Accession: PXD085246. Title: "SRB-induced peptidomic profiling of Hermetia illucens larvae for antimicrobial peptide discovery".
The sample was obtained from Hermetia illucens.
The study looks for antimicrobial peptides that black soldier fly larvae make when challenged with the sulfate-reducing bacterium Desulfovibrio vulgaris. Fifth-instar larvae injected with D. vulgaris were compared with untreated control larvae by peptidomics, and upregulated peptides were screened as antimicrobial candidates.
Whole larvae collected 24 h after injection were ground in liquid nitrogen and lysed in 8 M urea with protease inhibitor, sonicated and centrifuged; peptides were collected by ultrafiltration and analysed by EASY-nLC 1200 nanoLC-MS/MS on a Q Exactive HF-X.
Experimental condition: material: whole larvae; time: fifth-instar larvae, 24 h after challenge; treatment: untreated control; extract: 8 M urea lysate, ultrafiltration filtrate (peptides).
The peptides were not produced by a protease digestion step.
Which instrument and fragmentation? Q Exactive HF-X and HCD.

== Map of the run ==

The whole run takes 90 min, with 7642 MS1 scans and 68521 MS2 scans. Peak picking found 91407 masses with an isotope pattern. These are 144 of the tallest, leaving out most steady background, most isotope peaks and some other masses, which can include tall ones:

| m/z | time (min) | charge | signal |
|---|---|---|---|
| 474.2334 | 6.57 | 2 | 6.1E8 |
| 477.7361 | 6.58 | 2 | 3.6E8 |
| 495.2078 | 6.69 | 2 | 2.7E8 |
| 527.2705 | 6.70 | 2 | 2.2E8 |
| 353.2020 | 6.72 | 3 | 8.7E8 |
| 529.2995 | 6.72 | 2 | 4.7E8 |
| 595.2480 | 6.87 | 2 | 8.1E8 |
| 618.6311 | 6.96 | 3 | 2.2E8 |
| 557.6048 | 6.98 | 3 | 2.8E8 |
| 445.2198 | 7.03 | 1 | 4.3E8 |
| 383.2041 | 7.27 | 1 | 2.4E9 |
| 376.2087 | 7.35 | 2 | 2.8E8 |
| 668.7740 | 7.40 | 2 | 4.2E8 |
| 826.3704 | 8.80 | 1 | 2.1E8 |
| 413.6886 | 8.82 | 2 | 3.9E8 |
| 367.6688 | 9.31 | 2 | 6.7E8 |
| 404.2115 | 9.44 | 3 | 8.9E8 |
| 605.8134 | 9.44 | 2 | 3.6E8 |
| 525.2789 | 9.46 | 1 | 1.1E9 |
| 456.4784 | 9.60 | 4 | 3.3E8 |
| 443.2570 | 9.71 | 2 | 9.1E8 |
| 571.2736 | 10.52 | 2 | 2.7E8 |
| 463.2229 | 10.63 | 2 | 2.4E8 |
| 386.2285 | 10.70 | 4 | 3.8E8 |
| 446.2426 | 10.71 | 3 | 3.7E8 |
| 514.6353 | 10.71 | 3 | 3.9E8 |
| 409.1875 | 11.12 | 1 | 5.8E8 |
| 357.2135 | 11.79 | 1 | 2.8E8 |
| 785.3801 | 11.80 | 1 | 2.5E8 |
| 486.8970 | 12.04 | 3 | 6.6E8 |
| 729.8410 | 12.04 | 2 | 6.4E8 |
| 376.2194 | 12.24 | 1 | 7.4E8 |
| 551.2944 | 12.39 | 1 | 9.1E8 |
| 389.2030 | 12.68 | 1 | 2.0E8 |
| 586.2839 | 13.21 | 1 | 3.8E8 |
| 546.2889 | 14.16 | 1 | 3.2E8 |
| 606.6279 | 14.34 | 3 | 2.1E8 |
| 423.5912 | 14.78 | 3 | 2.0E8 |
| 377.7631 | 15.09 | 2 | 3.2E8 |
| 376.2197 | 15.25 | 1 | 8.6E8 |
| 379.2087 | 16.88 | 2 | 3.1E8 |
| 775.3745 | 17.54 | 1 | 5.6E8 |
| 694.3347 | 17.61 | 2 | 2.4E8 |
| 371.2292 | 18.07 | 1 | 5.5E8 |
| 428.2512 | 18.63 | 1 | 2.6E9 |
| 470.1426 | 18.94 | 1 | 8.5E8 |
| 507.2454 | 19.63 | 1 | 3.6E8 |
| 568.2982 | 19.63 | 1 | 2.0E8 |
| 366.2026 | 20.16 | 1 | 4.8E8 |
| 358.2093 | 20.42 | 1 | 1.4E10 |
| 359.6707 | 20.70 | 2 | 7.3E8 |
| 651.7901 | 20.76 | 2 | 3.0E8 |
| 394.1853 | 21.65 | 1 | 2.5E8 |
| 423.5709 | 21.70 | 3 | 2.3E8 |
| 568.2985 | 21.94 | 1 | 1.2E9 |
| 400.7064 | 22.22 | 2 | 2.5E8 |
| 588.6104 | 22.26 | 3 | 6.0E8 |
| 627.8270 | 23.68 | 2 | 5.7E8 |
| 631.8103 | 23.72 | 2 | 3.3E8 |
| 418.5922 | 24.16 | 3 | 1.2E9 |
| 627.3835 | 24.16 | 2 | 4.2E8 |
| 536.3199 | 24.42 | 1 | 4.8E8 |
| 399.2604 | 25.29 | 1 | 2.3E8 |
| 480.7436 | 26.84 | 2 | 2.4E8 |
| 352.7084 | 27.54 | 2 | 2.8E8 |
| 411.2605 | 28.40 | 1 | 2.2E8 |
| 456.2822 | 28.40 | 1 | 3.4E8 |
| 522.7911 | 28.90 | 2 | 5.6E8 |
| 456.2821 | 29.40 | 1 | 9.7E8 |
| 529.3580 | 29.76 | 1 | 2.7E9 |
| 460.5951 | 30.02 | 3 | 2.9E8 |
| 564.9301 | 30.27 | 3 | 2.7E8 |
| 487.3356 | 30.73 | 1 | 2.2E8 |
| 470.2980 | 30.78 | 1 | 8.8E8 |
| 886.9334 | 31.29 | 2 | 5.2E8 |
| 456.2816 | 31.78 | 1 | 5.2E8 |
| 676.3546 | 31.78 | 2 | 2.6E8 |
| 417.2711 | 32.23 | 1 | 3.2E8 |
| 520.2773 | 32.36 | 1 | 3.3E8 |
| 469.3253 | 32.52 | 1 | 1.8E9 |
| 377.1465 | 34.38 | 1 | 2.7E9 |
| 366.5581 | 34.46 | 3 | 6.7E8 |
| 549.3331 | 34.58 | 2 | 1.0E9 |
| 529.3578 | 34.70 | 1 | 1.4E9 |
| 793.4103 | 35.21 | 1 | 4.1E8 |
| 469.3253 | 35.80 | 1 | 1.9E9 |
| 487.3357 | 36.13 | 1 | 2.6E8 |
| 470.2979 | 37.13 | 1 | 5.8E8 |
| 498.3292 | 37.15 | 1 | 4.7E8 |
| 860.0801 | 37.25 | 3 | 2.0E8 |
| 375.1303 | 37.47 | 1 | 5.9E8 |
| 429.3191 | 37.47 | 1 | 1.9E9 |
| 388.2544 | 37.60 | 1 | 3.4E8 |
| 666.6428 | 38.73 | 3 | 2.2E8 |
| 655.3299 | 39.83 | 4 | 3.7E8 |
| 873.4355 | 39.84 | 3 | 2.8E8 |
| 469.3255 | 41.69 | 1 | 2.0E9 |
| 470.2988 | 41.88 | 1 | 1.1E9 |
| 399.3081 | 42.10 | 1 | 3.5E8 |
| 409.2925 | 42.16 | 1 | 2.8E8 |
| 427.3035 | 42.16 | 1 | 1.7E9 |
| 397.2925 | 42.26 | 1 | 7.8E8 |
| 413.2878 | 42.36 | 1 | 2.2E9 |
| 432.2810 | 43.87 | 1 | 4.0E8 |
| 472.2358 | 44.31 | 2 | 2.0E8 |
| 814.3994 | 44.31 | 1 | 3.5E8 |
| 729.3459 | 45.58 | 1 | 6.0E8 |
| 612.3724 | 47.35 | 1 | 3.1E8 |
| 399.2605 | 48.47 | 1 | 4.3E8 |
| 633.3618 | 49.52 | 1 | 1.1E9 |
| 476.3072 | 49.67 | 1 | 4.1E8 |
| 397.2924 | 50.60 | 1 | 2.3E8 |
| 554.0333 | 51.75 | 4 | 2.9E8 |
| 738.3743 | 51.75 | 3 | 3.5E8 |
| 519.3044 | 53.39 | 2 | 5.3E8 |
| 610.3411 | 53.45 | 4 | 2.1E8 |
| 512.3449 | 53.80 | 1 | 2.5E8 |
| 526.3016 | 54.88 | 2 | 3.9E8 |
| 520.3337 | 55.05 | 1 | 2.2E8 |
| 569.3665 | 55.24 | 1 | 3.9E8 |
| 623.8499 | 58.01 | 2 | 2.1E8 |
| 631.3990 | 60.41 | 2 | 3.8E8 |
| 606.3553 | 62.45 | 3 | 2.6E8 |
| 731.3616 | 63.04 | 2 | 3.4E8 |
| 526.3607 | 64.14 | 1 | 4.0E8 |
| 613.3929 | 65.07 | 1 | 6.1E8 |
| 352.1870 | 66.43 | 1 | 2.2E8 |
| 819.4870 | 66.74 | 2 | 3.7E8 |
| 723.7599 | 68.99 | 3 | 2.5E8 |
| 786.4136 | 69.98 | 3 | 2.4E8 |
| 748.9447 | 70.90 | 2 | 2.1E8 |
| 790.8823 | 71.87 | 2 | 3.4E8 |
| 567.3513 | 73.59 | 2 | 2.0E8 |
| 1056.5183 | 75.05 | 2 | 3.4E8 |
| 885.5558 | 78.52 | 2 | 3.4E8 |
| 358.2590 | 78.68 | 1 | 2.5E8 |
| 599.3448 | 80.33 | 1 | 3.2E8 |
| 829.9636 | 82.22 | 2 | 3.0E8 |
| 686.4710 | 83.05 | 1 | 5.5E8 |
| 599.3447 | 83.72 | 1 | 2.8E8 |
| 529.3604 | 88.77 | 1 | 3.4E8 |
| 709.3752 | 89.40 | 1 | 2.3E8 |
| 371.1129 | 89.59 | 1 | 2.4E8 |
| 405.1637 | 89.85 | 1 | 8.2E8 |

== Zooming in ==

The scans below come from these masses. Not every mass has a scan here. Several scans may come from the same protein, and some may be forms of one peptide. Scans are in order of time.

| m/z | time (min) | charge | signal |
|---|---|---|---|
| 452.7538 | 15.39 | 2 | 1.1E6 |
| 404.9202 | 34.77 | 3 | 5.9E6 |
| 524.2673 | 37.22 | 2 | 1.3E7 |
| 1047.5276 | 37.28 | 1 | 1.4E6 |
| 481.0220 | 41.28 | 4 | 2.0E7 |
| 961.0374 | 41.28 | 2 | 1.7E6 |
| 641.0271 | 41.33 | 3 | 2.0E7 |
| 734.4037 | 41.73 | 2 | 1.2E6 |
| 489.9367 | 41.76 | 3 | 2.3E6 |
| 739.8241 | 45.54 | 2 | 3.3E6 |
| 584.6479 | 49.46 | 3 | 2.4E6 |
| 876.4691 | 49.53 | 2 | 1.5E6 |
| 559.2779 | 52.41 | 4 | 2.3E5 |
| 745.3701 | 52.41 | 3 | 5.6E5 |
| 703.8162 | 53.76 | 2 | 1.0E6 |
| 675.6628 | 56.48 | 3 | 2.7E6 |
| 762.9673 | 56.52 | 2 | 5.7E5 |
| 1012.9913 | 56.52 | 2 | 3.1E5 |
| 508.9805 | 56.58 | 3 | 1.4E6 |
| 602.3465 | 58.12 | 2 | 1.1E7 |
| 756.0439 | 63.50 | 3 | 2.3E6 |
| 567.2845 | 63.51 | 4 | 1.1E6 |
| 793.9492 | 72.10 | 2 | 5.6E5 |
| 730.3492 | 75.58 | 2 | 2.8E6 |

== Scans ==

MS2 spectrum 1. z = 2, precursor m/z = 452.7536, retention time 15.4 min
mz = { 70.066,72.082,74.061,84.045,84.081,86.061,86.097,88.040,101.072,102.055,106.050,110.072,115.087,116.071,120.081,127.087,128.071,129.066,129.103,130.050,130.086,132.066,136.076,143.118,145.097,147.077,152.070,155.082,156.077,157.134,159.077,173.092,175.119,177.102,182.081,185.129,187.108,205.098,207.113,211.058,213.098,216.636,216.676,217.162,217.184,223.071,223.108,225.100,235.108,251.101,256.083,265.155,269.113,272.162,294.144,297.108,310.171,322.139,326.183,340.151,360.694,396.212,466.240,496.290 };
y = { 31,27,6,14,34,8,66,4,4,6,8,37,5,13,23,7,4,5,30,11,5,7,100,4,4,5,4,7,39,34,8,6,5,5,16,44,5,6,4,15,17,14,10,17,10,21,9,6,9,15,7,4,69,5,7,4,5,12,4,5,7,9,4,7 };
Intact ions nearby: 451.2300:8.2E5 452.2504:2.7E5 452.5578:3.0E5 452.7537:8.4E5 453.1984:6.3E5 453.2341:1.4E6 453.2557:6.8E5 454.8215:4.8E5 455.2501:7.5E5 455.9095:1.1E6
Peptide: IASHGIIGH [50%]; else IASHGLIGH [50%]
I/L variants: identical fragment masses.
Fragment matches for the first candidate:
ion	m/z
y1 +H	156.077
y2 +G	213.098
y3 +I	326.183
y5 +GI	496.290
y7++ +SH	360.694
y8++ +A	396.212
b2 +IA	185.129
b3 +S	272.162
b5 +HG	466.240
a2	157.134
imm L/I	86.097
imm H	110.072

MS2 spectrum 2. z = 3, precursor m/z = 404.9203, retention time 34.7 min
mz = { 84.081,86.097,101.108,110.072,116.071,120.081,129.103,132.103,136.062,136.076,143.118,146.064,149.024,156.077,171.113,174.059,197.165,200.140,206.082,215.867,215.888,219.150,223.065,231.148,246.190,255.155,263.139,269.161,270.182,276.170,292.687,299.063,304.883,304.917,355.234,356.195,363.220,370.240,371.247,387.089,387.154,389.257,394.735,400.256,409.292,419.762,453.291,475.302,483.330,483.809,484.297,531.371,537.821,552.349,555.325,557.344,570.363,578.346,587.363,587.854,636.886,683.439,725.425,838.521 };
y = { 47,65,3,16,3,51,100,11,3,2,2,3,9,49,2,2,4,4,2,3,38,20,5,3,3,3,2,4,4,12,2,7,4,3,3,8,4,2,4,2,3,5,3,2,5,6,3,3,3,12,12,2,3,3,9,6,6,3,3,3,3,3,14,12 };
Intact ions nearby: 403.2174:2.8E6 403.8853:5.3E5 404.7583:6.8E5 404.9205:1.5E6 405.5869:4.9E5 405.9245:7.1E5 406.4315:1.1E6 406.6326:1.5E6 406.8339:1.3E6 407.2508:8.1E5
Peptide: VFKLGLAKSIH [99%]
Fragment matches:
ion	m/z
y1 +H	156.077
y2 +I	269.161
y3 +S	356.195
y5 +AK	555.325
y7 +GL	725.425
y7++	363.220
y8 +L	838.521
y8++	419.762
y9++ +K	483.809
y10++ +F	557.344
y9-NH3++	475.302
a2	219.150
internal-LG-CO	143.118
internal-LG	171.113
internal-AK	200.140
internal-FK	276.170
internal-LGLA	355.234
internal-FKL	389.257
internal-LAKS	400.256
imm K-NH3	84.081
imm L/I	86.097
imm K	101.108
imm H	110.072
imm F	120.081

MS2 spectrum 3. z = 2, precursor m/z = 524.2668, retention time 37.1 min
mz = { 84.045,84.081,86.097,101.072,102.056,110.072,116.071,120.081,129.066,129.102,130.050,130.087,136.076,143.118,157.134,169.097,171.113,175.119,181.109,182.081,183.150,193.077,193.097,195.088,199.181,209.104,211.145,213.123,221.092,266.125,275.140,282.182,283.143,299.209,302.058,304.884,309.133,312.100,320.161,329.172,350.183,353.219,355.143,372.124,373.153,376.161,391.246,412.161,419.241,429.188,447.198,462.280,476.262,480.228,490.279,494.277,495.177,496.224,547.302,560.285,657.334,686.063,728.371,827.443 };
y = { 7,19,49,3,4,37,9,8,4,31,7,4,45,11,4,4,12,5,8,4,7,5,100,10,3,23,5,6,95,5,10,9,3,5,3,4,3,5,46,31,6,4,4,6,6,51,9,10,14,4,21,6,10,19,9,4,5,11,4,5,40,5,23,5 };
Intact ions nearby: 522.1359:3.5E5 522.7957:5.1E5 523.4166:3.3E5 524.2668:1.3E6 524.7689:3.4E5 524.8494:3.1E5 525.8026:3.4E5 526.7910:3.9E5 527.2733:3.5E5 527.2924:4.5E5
Peptide: GYVAPIAHGY [99%]
Fragment matches:
ion	m/z
y1 +Y	182.081
y3 +HG	376.161
y4 +A	447.198
y5 +I	560.285
y6 +P	657.334
y6++	329.172
y7 +A	728.371
y8 +V	827.443
b2 +GY	221.092
b3 +V	320.161
y4-H2O	429.188
a2	193.097
internal-VA-CO	143.118
internal-AP	169.097
internal-VA	171.113
internal-AH-CO	181.109
internal-PI-CO	183.150
internal-HG	195.088
internal-AH	209.104
internal-PI	211.145
internal-AHG	266.125
internal-API	282.182
internal-APIA	353.219
internal-PIAH	419.241
internal-PIAHG	476.262
imm L/I	86.097
imm H	110.072
imm Y	136.076

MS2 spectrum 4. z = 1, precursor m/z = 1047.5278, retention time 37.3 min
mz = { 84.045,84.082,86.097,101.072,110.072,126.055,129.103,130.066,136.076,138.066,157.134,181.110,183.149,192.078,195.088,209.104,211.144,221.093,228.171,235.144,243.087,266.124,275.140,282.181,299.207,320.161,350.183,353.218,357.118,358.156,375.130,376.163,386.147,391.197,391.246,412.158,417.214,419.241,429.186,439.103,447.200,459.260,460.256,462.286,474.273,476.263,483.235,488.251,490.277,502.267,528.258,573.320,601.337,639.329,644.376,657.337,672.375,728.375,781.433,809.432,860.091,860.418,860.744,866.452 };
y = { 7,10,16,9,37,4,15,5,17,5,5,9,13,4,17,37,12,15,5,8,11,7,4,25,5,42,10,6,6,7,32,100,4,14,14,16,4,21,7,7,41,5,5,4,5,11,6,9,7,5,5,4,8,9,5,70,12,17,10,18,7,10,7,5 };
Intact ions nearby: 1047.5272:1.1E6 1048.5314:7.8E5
Same neutral mass as scan 3, at another charge and at about the same time. Shared peaks include scan 3's b2, b3, y3, y4, y6 and y7.
Peptide: GYVAPIAHGY [99%]
Fragment matches:
ion	m/z
y3 +HGY	376.163
y4 +A	447.200
y6 +PI	657.337
y7 +A	728.375
b2 +GY	221.093
b3 +V	320.161
b4 +A	391.197
b5 +P	488.251
b6 +I	601.337
b7 +A	672.375
b8 +H	809.432
b9 +G	866.452
y4-H2O	429.186
a5	460.256
a7	644.376
a8	781.433
internal-AH-CO	181.110
internal-PI-CO	183.149
internal-HG	195.088
internal-AH	209.104
internal-PI	211.144
internal-AHG	266.124
internal-API	282.181
internal-APIA	353.218
internal-PIAH	419.241
internal-PIAHG	476.263
imm L/I	86.097
imm H	110.072
imm Y	136.076

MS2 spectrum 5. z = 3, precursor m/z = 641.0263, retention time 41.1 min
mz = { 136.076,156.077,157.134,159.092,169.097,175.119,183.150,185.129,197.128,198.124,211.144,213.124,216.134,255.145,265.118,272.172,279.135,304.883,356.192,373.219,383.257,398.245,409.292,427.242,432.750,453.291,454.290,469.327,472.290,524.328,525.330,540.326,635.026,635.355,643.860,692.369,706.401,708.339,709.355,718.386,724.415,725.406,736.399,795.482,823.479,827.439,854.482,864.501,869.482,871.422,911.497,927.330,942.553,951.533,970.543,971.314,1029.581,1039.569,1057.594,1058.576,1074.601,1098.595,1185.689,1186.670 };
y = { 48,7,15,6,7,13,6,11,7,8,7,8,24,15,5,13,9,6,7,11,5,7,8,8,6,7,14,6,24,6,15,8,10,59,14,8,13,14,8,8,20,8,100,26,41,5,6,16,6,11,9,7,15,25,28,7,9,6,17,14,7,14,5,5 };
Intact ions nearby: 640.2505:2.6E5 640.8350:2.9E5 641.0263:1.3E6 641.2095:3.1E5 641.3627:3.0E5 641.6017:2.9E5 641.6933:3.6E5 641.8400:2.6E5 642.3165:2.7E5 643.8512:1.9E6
Peptide: VNGRIPSVFSKTYVTPR [99%]
Fragment matches:
ion	m/z
y1 +R	175.119
y2 +P	272.172
y3 +T	373.219
y4 +V	472.290
y5 +Y	635.355
y6 +T	736.399
y7 +K	864.501
y7++	432.750
y8 +S	951.533
y9 +F	1098.595
y15++	854.482
y16++ +N	911.497
b4	427.242
b5 +I	540.326
b7 +PS	724.415
b8 +V	823.479
b9 +F	970.543
b10 +S	1057.594
b11 +K	1185.689
b12++ +T	643.860
b13++ +Y	725.406
y2-NH3	255.145
y3-NH3	356.192
y6-H2O	718.386
b7-H2O	706.401
b10-H2O	1039.569
a8	795.482
a9	942.553
a10	1029.581
p-H2O+++	635.026
internal-IP-CO	183.150
internal-SK-H2O	198.124
internal-IP	211.144
internal-SK	216.134
internal-TY	265.118
imm Y	136.076

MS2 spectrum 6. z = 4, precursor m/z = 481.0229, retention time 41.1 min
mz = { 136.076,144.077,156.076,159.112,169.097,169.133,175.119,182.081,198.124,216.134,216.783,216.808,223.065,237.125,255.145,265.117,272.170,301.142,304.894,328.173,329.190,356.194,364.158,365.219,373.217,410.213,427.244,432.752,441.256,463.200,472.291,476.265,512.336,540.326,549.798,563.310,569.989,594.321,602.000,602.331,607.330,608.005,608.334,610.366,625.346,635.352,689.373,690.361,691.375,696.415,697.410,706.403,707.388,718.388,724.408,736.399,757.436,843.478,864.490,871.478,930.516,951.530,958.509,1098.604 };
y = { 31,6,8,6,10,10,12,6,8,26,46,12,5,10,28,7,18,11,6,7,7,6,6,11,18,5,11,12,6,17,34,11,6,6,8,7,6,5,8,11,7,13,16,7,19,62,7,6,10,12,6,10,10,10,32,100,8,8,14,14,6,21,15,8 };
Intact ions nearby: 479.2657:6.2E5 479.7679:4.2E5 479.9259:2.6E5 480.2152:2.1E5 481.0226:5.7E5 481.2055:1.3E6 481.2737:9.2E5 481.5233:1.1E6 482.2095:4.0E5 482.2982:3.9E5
Same neutral mass as scan 5, at another charge and at about the same time. The peaks in common include that scan's y3, y4, y5, y6, y7, y7++, y8 and y9.
Peptide: VNGRIPSVFSKTYVTPR [99%]
Fragment matches:
ion	m/z
y1 +R	175.119
y2 +P	272.170
y3 +T	373.217
y4 +V	472.291
y5 +Y	635.352
y6 +T	736.399
y7 +K	864.490
y7++	432.752
y8 +S	951.530
y8++	476.265
y9 +F	1098.604
y9++	549.798
y12++ +PSV	691.375
y15+++ +GRI	569.989
y16+++ +N	608.005
b4	427.244
b5 +I	540.326
b7 +PS	724.408
y2-NH3	255.145
y3-NH3	356.194
y6-H2O	718.388
b4-NH3	410.213
b7-H2O	706.403
b7-NH3	707.388
a7	696.415
internal-SK-H2O	198.124
internal-SK	216.134
internal-TY-CO	237.125
internal-TY	265.117
internal-NGR	328.173
internal-NGRI	441.256
imm Y	136.076
y16+++ isotope	608.334

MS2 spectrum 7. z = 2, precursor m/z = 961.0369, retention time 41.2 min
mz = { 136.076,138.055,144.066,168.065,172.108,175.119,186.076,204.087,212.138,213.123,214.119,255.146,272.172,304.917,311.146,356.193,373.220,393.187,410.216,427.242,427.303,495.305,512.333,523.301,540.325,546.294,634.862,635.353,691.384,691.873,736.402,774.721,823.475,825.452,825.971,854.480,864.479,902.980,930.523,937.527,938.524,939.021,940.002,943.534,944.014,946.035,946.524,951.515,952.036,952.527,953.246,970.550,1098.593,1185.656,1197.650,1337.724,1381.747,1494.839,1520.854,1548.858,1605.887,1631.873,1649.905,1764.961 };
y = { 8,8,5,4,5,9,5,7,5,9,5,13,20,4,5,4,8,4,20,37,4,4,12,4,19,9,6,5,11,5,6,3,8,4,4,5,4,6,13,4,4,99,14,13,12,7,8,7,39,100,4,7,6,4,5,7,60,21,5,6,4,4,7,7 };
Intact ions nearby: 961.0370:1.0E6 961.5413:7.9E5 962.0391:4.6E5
The same neutral mass as scan 5, at another charge and at about the same time. The peaks in common include scan 5's y1, y2, y3, y5, y6, y8, y9 and y15++.
Peptide: VNGRIPSVFSKTYVTPR [99%]
Fragment matches:
ion	m/z
y1 +R	175.119
y2 +P	272.172
y3 +T	373.220
y5 +YV	635.353
y6 +T	736.402
y8 +SK	951.515
y9 +F	1098.593
y10 +V	1197.650
y12 +PS	1381.747
y12++	691.384
y13 +I	1494.839
y14++ +R	825.971
y15++ +G	854.480
b2 +VN	214.119
b4 +GR	427.242
b5 +I	540.325
b8 +PSV	823.475
b9 +F	970.550
b14	1548.858
b15 +T	1649.905
b15++	825.452
y2-NH3	255.146
y3-NH3	356.193
y16-NH3++	902.980
b4-NH3	410.216
b5-NH3	523.301
b12-H2O++	634.862
b15-H2O	1631.873
a5	512.333
a14	1520.854
p-H2O++	952.036
p-NH3++	952.527
imm Y	136.076

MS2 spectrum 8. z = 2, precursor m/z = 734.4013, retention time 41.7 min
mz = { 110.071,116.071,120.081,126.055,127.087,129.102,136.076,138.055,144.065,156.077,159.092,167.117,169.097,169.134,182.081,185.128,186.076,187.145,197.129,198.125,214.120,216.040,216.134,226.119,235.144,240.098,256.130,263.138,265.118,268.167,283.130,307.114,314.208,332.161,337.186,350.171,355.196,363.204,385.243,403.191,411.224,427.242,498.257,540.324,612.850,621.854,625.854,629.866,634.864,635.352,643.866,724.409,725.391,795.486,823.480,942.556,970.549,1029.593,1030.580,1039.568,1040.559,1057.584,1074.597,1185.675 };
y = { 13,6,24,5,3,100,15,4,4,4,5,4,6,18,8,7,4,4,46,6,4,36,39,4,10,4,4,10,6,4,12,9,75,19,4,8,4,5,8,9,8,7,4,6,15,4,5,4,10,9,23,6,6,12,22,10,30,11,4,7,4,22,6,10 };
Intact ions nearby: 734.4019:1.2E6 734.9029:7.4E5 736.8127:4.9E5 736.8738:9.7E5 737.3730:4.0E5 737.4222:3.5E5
Against scan 5, the neutral mass is about 453.27 Da lighter. Recurring here: scan 5's b4, b5, b7, b8, b9, b10, b11 and b12++. Shifted by that mass: scan 5's y5 to 182.081 (y1 here), y6 to 283.130 (y2 here), y7 to 411.224 (y3 here), y8 to 498.257 (y4 here).
Peptide: VNGRIPSVFSKTY [99%]
Fragment matches:
ion	m/z
y1 +Y	182.081
y2 +T	283.130
y3 +K	411.224
y4 +S	498.257
b2 +VN	214.120
b4 +GR	427.242
b5 +I	540.324
b7 +PS	724.409
b8 +V	823.480
b9 +F	970.549
b10 +S	1057.584
b11 +K	1185.675
b12++ +T	643.866
y2-H2O	265.118
b10-H2O	1039.568
b10-NH3	1040.559
b12-H2O++	634.864
b12-NH3++	635.352
a8	795.486
a9	942.556
a10	1029.593
p-H2O++	725.391
internal-FSK	363.204
imm F	120.081
imm Y	136.076

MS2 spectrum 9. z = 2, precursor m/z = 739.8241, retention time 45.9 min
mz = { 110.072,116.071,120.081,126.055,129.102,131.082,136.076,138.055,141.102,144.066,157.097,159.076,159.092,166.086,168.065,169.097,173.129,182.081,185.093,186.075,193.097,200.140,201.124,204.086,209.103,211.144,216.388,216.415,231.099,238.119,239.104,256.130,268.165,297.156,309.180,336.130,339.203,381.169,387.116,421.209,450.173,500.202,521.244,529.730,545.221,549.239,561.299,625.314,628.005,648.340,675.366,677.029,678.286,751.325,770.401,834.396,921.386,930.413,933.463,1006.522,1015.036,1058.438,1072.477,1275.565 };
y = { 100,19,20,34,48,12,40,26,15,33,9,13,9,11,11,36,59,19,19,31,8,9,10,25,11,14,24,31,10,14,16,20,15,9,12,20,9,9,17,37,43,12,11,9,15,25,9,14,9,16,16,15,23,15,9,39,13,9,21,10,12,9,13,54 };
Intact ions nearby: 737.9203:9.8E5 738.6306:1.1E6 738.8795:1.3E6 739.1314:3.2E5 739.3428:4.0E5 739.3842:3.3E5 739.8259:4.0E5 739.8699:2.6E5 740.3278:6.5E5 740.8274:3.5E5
Peptide: [-17.0265]-QSHNVEWGHPSAF [99%]
Fragment matches:
ion	m/z
y1 +F	166.086
y4 +PSA	421.209
y8	930.413
b3 +[-17.0265]-QSH	336.130
b4 +N	450.173
b5 +V	549.239
b6 +E	678.286
b8 +WG	921.386
b9 +H	1058.438
b9++	529.730
a5	521.244
internal-PSA-H2O	238.119
internal-PSA	256.130
internal-WGH	381.169
imm H	110.072
imm F	120.081
imm W	159.092

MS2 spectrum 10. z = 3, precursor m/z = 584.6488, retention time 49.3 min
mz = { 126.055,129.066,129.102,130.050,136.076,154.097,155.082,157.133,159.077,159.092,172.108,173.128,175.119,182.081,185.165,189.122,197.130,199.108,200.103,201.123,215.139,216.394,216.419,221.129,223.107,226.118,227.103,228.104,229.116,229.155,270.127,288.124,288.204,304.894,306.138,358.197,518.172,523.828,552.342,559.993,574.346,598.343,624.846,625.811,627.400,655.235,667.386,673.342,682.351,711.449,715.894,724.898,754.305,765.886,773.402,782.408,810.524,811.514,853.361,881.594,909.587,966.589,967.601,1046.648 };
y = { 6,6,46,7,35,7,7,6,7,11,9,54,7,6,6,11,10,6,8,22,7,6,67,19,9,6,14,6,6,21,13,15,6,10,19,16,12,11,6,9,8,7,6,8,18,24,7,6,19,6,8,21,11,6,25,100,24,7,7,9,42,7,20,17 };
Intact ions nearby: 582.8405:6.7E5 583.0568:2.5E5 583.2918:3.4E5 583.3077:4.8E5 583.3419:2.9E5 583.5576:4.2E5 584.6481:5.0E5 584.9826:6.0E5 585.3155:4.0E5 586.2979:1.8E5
Peptide: SIIGRAIVVHTGEDDLG [99%]
Fragment matches:
ion	m/z
y2 +LG	189.122
b2 +SI	201.123
b7	711.449
b8 +V	810.524
b9 +V	909.587
b10 +H	1046.648
b10++	523.828
b11++ +T	574.346
b13++ +GE	667.386
b14++ +D	724.898
b15++ +D	782.408
y13-H2O++	682.351
b14-H2O++	715.894
b15-H2O++	773.402
a2	173.128
a9	881.594

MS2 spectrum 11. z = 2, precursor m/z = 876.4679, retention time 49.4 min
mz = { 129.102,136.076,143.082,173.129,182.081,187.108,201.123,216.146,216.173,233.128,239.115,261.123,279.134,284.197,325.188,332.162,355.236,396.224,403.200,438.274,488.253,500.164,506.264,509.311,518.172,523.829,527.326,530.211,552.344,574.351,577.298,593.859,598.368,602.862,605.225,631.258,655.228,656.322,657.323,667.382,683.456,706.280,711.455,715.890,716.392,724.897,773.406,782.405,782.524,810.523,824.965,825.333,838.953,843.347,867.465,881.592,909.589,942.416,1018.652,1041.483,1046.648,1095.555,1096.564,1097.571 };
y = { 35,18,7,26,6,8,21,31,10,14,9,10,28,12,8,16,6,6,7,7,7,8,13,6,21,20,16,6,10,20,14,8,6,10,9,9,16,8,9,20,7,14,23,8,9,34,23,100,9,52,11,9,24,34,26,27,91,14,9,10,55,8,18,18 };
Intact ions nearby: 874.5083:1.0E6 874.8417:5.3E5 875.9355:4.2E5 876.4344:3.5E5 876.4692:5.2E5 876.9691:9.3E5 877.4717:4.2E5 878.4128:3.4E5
Same neutral mass as scan 10, at another charge and at about the same time. Shared peaks include that scan's b8, b9, b10, b10++, b11++, b13++, b14++ and b15++.
Peptide: SIIGRAIVVHTGEDDLG [99%]
Fragment matches:
ion	m/z
y8	843.347
y9 +V	942.416
y10 +V	1041.483
b2 +SI	201.123
b5 +IGR	527.326
b6 +A	598.368
b7 +I	711.455
b8 +V	810.523
b9 +V	909.589
b10 +H	1046.648
b10++	523.829
b11++ +T	574.351
b12++ +G	602.862
b13++ +E	667.382
b14++ +D	724.897
b15++ +D	782.405
b16++ +L	838.953
y5-H2O	530.211
y8-H2O	825.333
b12-H2O++	593.859
b14-H2O++	715.890
b15-H2O++	773.406
a2	173.129
a7	683.456
a8	782.524
a9	881.592
a10	1018.652
p-H2O++	867.465
internal-HT	239.115
internal-IIG	284.197
b14-H2O++ isotope	716.392

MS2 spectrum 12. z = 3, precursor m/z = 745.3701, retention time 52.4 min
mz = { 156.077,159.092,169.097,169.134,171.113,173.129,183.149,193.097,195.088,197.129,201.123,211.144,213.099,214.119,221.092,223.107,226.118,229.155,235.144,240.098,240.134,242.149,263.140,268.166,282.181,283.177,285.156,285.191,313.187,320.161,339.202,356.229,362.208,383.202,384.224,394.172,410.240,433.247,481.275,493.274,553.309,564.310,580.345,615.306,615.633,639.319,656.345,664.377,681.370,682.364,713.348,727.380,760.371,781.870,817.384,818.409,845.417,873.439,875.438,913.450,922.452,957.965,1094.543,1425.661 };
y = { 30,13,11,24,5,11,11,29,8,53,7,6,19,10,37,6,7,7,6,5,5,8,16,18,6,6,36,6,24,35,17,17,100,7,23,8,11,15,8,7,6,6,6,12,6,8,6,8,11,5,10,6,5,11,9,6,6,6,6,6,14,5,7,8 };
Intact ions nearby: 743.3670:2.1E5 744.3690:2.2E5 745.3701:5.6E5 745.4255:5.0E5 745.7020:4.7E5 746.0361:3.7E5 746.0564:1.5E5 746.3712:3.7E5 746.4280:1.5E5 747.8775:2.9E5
Compared with scan 3, this peptide measures about 1186.57 Da heavier. The peaks in common include that scan's b2 and b3. Shifted by that mass, divided by the ion's charge: that scan's y6++ to 922.452 (y19++ here).
Peptide: GYVAPIAHGYSGWGHGAGLGLGH [99%]
Fragment matches:
ion	m/z
y1 +H	156.077
y2 +G	213.099
y4 +GL	383.202
y6 +GL	553.309
y8 +GA	681.370
y10 +GH	875.438
y15	1425.661
y15++	713.348
y16++ +H	781.870
y17++ +A	817.384
y19++ +PI	922.452
y20++ +A	957.965
b2 +GY	221.092
b3 +V	320.161
y2-H2O	195.088
y19-H2O++	913.450
a2	193.097
internal-AGL	242.149
internal-VAP	268.166
internal-API	282.181
imm W	159.092

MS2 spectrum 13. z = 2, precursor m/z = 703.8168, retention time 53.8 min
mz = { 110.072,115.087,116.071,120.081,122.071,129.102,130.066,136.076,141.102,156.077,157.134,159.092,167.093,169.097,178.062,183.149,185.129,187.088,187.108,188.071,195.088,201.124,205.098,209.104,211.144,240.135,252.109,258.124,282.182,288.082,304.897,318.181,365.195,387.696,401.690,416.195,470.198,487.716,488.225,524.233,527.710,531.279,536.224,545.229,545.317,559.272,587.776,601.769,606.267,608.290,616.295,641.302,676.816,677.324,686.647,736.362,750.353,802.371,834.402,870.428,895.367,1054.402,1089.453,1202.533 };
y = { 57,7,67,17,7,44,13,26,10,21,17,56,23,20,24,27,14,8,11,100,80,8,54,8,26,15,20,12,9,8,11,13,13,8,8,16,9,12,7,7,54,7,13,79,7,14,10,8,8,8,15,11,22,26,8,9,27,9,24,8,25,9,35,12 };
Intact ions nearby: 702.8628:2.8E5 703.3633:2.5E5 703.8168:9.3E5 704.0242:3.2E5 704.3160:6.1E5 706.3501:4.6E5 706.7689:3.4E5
Peptide: GHGLGHGWGDDLW [99%]
Fragment matches:
ion	m/z
y1 +W	205.098
y2 +L	318.181
b2 +GH	195.088
b3 +G	252.109
b4 +L	365.195
b6 +GH	559.272
b7 +G	616.295
b8 +W	802.371
b8++	401.690
b10++ +GD	487.716
b11 +D	1089.453
b11++	545.229
b12 +L	1202.533
b12++	601.769
y1-H2O	187.088
b11-H2O++	536.224
a2	167.093
a6	531.279
internal-GDD	288.082
imm H	110.072
imm W	159.092

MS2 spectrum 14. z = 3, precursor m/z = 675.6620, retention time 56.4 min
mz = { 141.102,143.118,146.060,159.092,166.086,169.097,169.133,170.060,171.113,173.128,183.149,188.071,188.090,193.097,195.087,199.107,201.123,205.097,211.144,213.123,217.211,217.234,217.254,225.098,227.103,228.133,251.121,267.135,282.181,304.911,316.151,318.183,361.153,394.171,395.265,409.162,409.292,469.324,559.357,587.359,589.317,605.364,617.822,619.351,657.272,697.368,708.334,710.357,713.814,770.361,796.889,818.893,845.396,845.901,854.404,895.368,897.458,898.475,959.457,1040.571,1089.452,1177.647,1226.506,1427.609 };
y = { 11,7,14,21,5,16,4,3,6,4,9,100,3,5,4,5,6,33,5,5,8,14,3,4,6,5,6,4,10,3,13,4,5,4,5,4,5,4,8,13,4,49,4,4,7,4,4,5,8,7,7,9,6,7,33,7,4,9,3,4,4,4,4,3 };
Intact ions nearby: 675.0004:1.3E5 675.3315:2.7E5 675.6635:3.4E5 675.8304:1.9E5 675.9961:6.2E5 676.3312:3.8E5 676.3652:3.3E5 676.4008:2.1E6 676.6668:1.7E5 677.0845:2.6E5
Relative to scan 13, the neutral mass is about 618.35 Da heavier. The peaks in common include scan 13's y1 and y2. Shifted by that mass, divided by the ion's charge: that scan's b10++ to 796.889 (b16++ here), b11++ to 854.404 (b17++ here).
Peptide: APILSHGHGLGHGWGDDLW [99%]
Fragment matches:
ion	m/z
y1 +W	205.097
y2 +L	318.183
b2 +AP	169.097
b3 +I	282.181
b4 +L	395.265
b6 +SH	619.351
b11	1040.571
b12++ +H	589.317
b13++ +G	617.822
b16++ +WGD	796.889
b17++ +D	854.404
b17-H2O++	845.396
a2	141.102
internal-GLG	228.133
imm W	159.092
b17-H2O++ isotope	845.901

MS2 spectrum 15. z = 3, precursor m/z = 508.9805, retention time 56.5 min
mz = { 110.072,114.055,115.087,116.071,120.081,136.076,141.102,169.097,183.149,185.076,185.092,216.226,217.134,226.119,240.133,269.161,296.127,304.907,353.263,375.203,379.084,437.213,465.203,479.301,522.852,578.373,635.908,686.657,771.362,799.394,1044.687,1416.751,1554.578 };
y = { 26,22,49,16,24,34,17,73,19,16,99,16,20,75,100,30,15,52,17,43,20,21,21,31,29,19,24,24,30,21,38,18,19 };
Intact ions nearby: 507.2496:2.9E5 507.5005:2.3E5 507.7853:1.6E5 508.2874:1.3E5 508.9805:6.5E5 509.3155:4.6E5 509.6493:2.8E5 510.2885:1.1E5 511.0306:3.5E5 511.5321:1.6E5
Peptide: [+42.0106]-AAAPQPLKKVPIHL [90%]
Fragment matches:
ion	m/z
y2 +HL	269.161
y4 +PI	479.301
y5 +V	578.373
y9	1044.687
y9++	522.852
b1 +[+42.0106]-A	114.055
b2 +A	185.092
internal-AAP	240.133
imm H	110.072

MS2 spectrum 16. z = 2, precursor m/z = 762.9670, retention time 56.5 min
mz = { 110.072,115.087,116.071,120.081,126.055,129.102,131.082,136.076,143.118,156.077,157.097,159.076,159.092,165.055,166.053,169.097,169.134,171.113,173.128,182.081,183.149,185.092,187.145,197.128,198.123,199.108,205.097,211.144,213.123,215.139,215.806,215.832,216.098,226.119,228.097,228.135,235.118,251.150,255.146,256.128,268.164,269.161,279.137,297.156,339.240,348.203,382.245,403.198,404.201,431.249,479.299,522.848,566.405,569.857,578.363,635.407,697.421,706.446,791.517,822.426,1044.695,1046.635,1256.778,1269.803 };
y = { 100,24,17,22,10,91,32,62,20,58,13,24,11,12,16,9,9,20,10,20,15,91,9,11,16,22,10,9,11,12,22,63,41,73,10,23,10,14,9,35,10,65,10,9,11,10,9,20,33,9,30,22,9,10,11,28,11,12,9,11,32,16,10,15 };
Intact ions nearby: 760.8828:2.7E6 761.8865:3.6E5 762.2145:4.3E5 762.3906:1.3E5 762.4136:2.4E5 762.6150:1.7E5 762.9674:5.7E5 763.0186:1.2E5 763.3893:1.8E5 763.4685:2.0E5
Same neutral mass as scan 15, in a different charge state and at about the same time. The peaks in common include scan 15's b2, y2, y4, y5, y9 and y9++.
Peptide: [+42.0106]-AAAPQPLKKVPIHL [99%]
Fragment matches:
ion	m/z
y2 +HL	269.161
y3 +I	382.245
y4 +P	479.299
y5 +V	578.363
y9	1044.695
y9++	522.848
y11 +PQ	1269.803
y11++	635.407
y13++ +AA	706.446
b2 +[+42.0106]-AA	185.092
b3 +A	256.128
b10	1046.635
b12 +PI	1256.778
b13++ +H	697.421
y2-H2O	251.150
a2	157.097
a3	228.135
internal-APQ	297.156
internal-PLK	339.240
internal-PIH	348.203
internal-PLKKV	566.405
imm H	110.072

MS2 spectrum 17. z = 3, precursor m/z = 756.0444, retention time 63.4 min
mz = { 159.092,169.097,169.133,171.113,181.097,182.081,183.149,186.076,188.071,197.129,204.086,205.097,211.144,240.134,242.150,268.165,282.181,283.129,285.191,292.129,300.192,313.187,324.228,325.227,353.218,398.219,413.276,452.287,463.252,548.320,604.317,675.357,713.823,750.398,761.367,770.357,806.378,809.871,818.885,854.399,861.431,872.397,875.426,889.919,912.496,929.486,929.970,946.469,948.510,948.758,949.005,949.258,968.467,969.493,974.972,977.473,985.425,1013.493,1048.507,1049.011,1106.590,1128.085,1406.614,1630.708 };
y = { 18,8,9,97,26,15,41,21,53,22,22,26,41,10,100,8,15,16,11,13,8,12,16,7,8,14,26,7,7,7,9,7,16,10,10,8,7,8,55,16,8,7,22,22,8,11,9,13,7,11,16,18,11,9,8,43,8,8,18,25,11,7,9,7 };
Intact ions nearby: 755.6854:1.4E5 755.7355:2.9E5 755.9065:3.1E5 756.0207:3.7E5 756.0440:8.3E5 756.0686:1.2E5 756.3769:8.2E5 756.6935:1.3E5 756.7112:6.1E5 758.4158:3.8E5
Peptide: AVAAPILSHGHGLGHGWGDDLW [90%]
Fragment matches:
ion	m/z
y1 +W	205.097
y8	985.425
y13	1406.614
y15 +SH	1630.708
y16++ +L	872.397
y18++ +PI	977.473
y20++ +AA	1048.507
b2 +AV	171.113
b3 +A	242.150
b4 +A	313.187
b20++	974.972
y18-H2O++	968.467
a4	285.191
internal-AAP	240.134
internal-API	282.181
internal-PIL	324.228
internal-AAPI	353.218
internal-PILSH	548.320
imm W	159.092
y20++ isotope	1049.011

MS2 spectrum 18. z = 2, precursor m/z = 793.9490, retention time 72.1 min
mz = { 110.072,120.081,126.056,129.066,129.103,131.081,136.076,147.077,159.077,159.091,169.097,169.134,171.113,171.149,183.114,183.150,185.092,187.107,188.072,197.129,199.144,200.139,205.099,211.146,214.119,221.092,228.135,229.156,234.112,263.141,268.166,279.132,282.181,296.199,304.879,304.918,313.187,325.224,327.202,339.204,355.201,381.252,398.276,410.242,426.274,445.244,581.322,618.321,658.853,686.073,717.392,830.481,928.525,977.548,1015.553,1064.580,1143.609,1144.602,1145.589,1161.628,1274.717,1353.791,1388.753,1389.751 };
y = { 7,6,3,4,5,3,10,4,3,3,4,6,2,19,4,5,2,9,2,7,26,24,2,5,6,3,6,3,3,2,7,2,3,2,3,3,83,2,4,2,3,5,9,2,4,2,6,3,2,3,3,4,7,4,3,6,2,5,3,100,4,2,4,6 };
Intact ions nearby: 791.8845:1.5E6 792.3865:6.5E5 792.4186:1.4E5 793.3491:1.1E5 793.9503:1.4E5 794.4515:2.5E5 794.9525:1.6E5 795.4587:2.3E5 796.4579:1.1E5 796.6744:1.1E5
Peptide: VVNIPSFIVRLDSQ [99%]
Fragment matches:
ion	m/z
y1 +Q	147.077
y2 +S	234.112
y5 +RLD	618.321
y6 +V	717.392
y7 +I	830.481
y8 +F	977.548
y9 +S	1064.580
y10 +P	1161.628
y10++	581.322
y11 +I	1274.717
y12 +N	1388.753
b2 +VV	199.144
b3 +N	313.187
b4 +I	426.274
b12	1353.791
y1-H2O	129.066
y10-H2O	1143.609
y10-NH3	1144.602
a2	171.149
a4	398.276
internal-IP-CO	183.150
internal-PS	185.092
internal-NI-CO	200.139
internal-IP	211.146
internal-VN	214.119
internal-NI	228.135
internal-VNI	327.202
internal-IPSF	445.244
imm F	120.081
y12 isotope	1389.751

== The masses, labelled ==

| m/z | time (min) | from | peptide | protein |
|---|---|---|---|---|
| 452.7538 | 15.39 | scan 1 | IASHGIIGH (I or L uncertain) | Uncharacterized protein (A0A7R8UHB3) |
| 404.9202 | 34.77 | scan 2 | VFKLGLAKSIH | Small ribosomal subunit protein uS4 (A0A7R8UK63) |
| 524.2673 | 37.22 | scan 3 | GYVAPIAHGY | Uncharacterized protein (A0A7R8UHB3) |
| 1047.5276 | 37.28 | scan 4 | GYVAPIAHGY | Uncharacterized protein (A0A7R8UHB3) |
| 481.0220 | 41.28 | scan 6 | VNGRIPSVFSKTYVTPR | Small ribosomal subunit protein uS4 (A0A7R8UK63) |
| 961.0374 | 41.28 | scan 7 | VNGRIPSVFSKTYVTPR | Small ribosomal subunit protein uS4 (A0A7R8UK63) |
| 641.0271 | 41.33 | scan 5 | VNGRIPSVFSKTYVTPR | Small ribosomal subunit protein uS4 (A0A7R8UK63) |
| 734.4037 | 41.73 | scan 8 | VNGRIPSVFSKTY | Small ribosomal subunit protein uS4 (A0A7R8UK63) |
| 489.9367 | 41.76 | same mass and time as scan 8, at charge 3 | VNGRIPSVFSKTY | Small ribosomal subunit protein uS4 (A0A7R8UK63) |
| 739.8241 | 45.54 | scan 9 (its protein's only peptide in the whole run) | [-17.0265]-QSHNVEWGHPSAF | Salivary secreted peptide (A0A7R8USA1) (rests on one peptide) |
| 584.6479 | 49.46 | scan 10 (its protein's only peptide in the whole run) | SIIGRAIVVHTGEDDLG | Superoxide dismutase [Cu-Zn] (A0A7R8UW34) (rests on one peptide) |
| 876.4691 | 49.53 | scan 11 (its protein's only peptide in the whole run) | SIIGRAIVVHTGEDDLG | Superoxide dismutase [Cu-Zn] (A0A7R8UW34) (rests on one peptide) |
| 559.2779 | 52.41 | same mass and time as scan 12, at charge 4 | GYVAPIAHGYSGWGHGAGLGLGH | Uncharacterized protein (A0A7R8UHB3) |
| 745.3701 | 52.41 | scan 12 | GYVAPIAHGYSGWGHGAGLGLGH | Uncharacterized protein (A0A7R8UHB3) |
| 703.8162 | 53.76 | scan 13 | GHGLGHGWGDDLW | Uncharacterized protein (A0A7R8UHB3) |
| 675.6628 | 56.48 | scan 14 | APILSHGHGLGHGWGDDLW | Uncharacterized protein (A0A7R8UHB3) |
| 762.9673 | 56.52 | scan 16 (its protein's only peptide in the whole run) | [+42.0106]-AAAPQPLKKVPIHL | dihydropyrimidinase (A0A7R8V3U5) (rests on one peptide) |
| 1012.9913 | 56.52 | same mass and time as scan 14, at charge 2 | APILSHGHGLGHGWGDDLW | Uncharacterized protein (A0A7R8UHB3) |
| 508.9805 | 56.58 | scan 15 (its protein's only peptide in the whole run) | [+42.0106]-AAAPQPLKKVPIHL | dihydropyrimidinase (A0A7R8V3U5) (rests on one peptide) |
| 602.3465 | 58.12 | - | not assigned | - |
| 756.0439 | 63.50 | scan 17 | AVAAPILSHGHGLGHGWGDDLW | Uncharacterized protein (A0A7R8UHB3) |
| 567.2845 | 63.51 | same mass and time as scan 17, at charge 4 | AVAAPILSHGHGLGHGWGDDLW | Uncharacterized protein (A0A7R8UHB3) |
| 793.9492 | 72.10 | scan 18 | VVNIPSFIVRLDSQ | Small ribosomal subunit protein uS4 (A0A7R8UK63) |
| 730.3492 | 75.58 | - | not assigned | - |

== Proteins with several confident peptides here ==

- Scans 1, 3, 4, 12, 13, 14 and 17: 6 peptides of Uncharacterized protein (HERILL_LOCUS4021, A0A7R8UHB3). These scans cover residues 36-58, 112-120 and 191-212 of its 219 residues.
- Scans 2, 5, 6, 7, 8 and 18: 4 peptides of Small ribosomal subunit protein uS4 (HERILL_LOCUS5099, A0A7R8UK63). These scans cover residues 2-18, 115-125 and 142-155 of its 194 residues.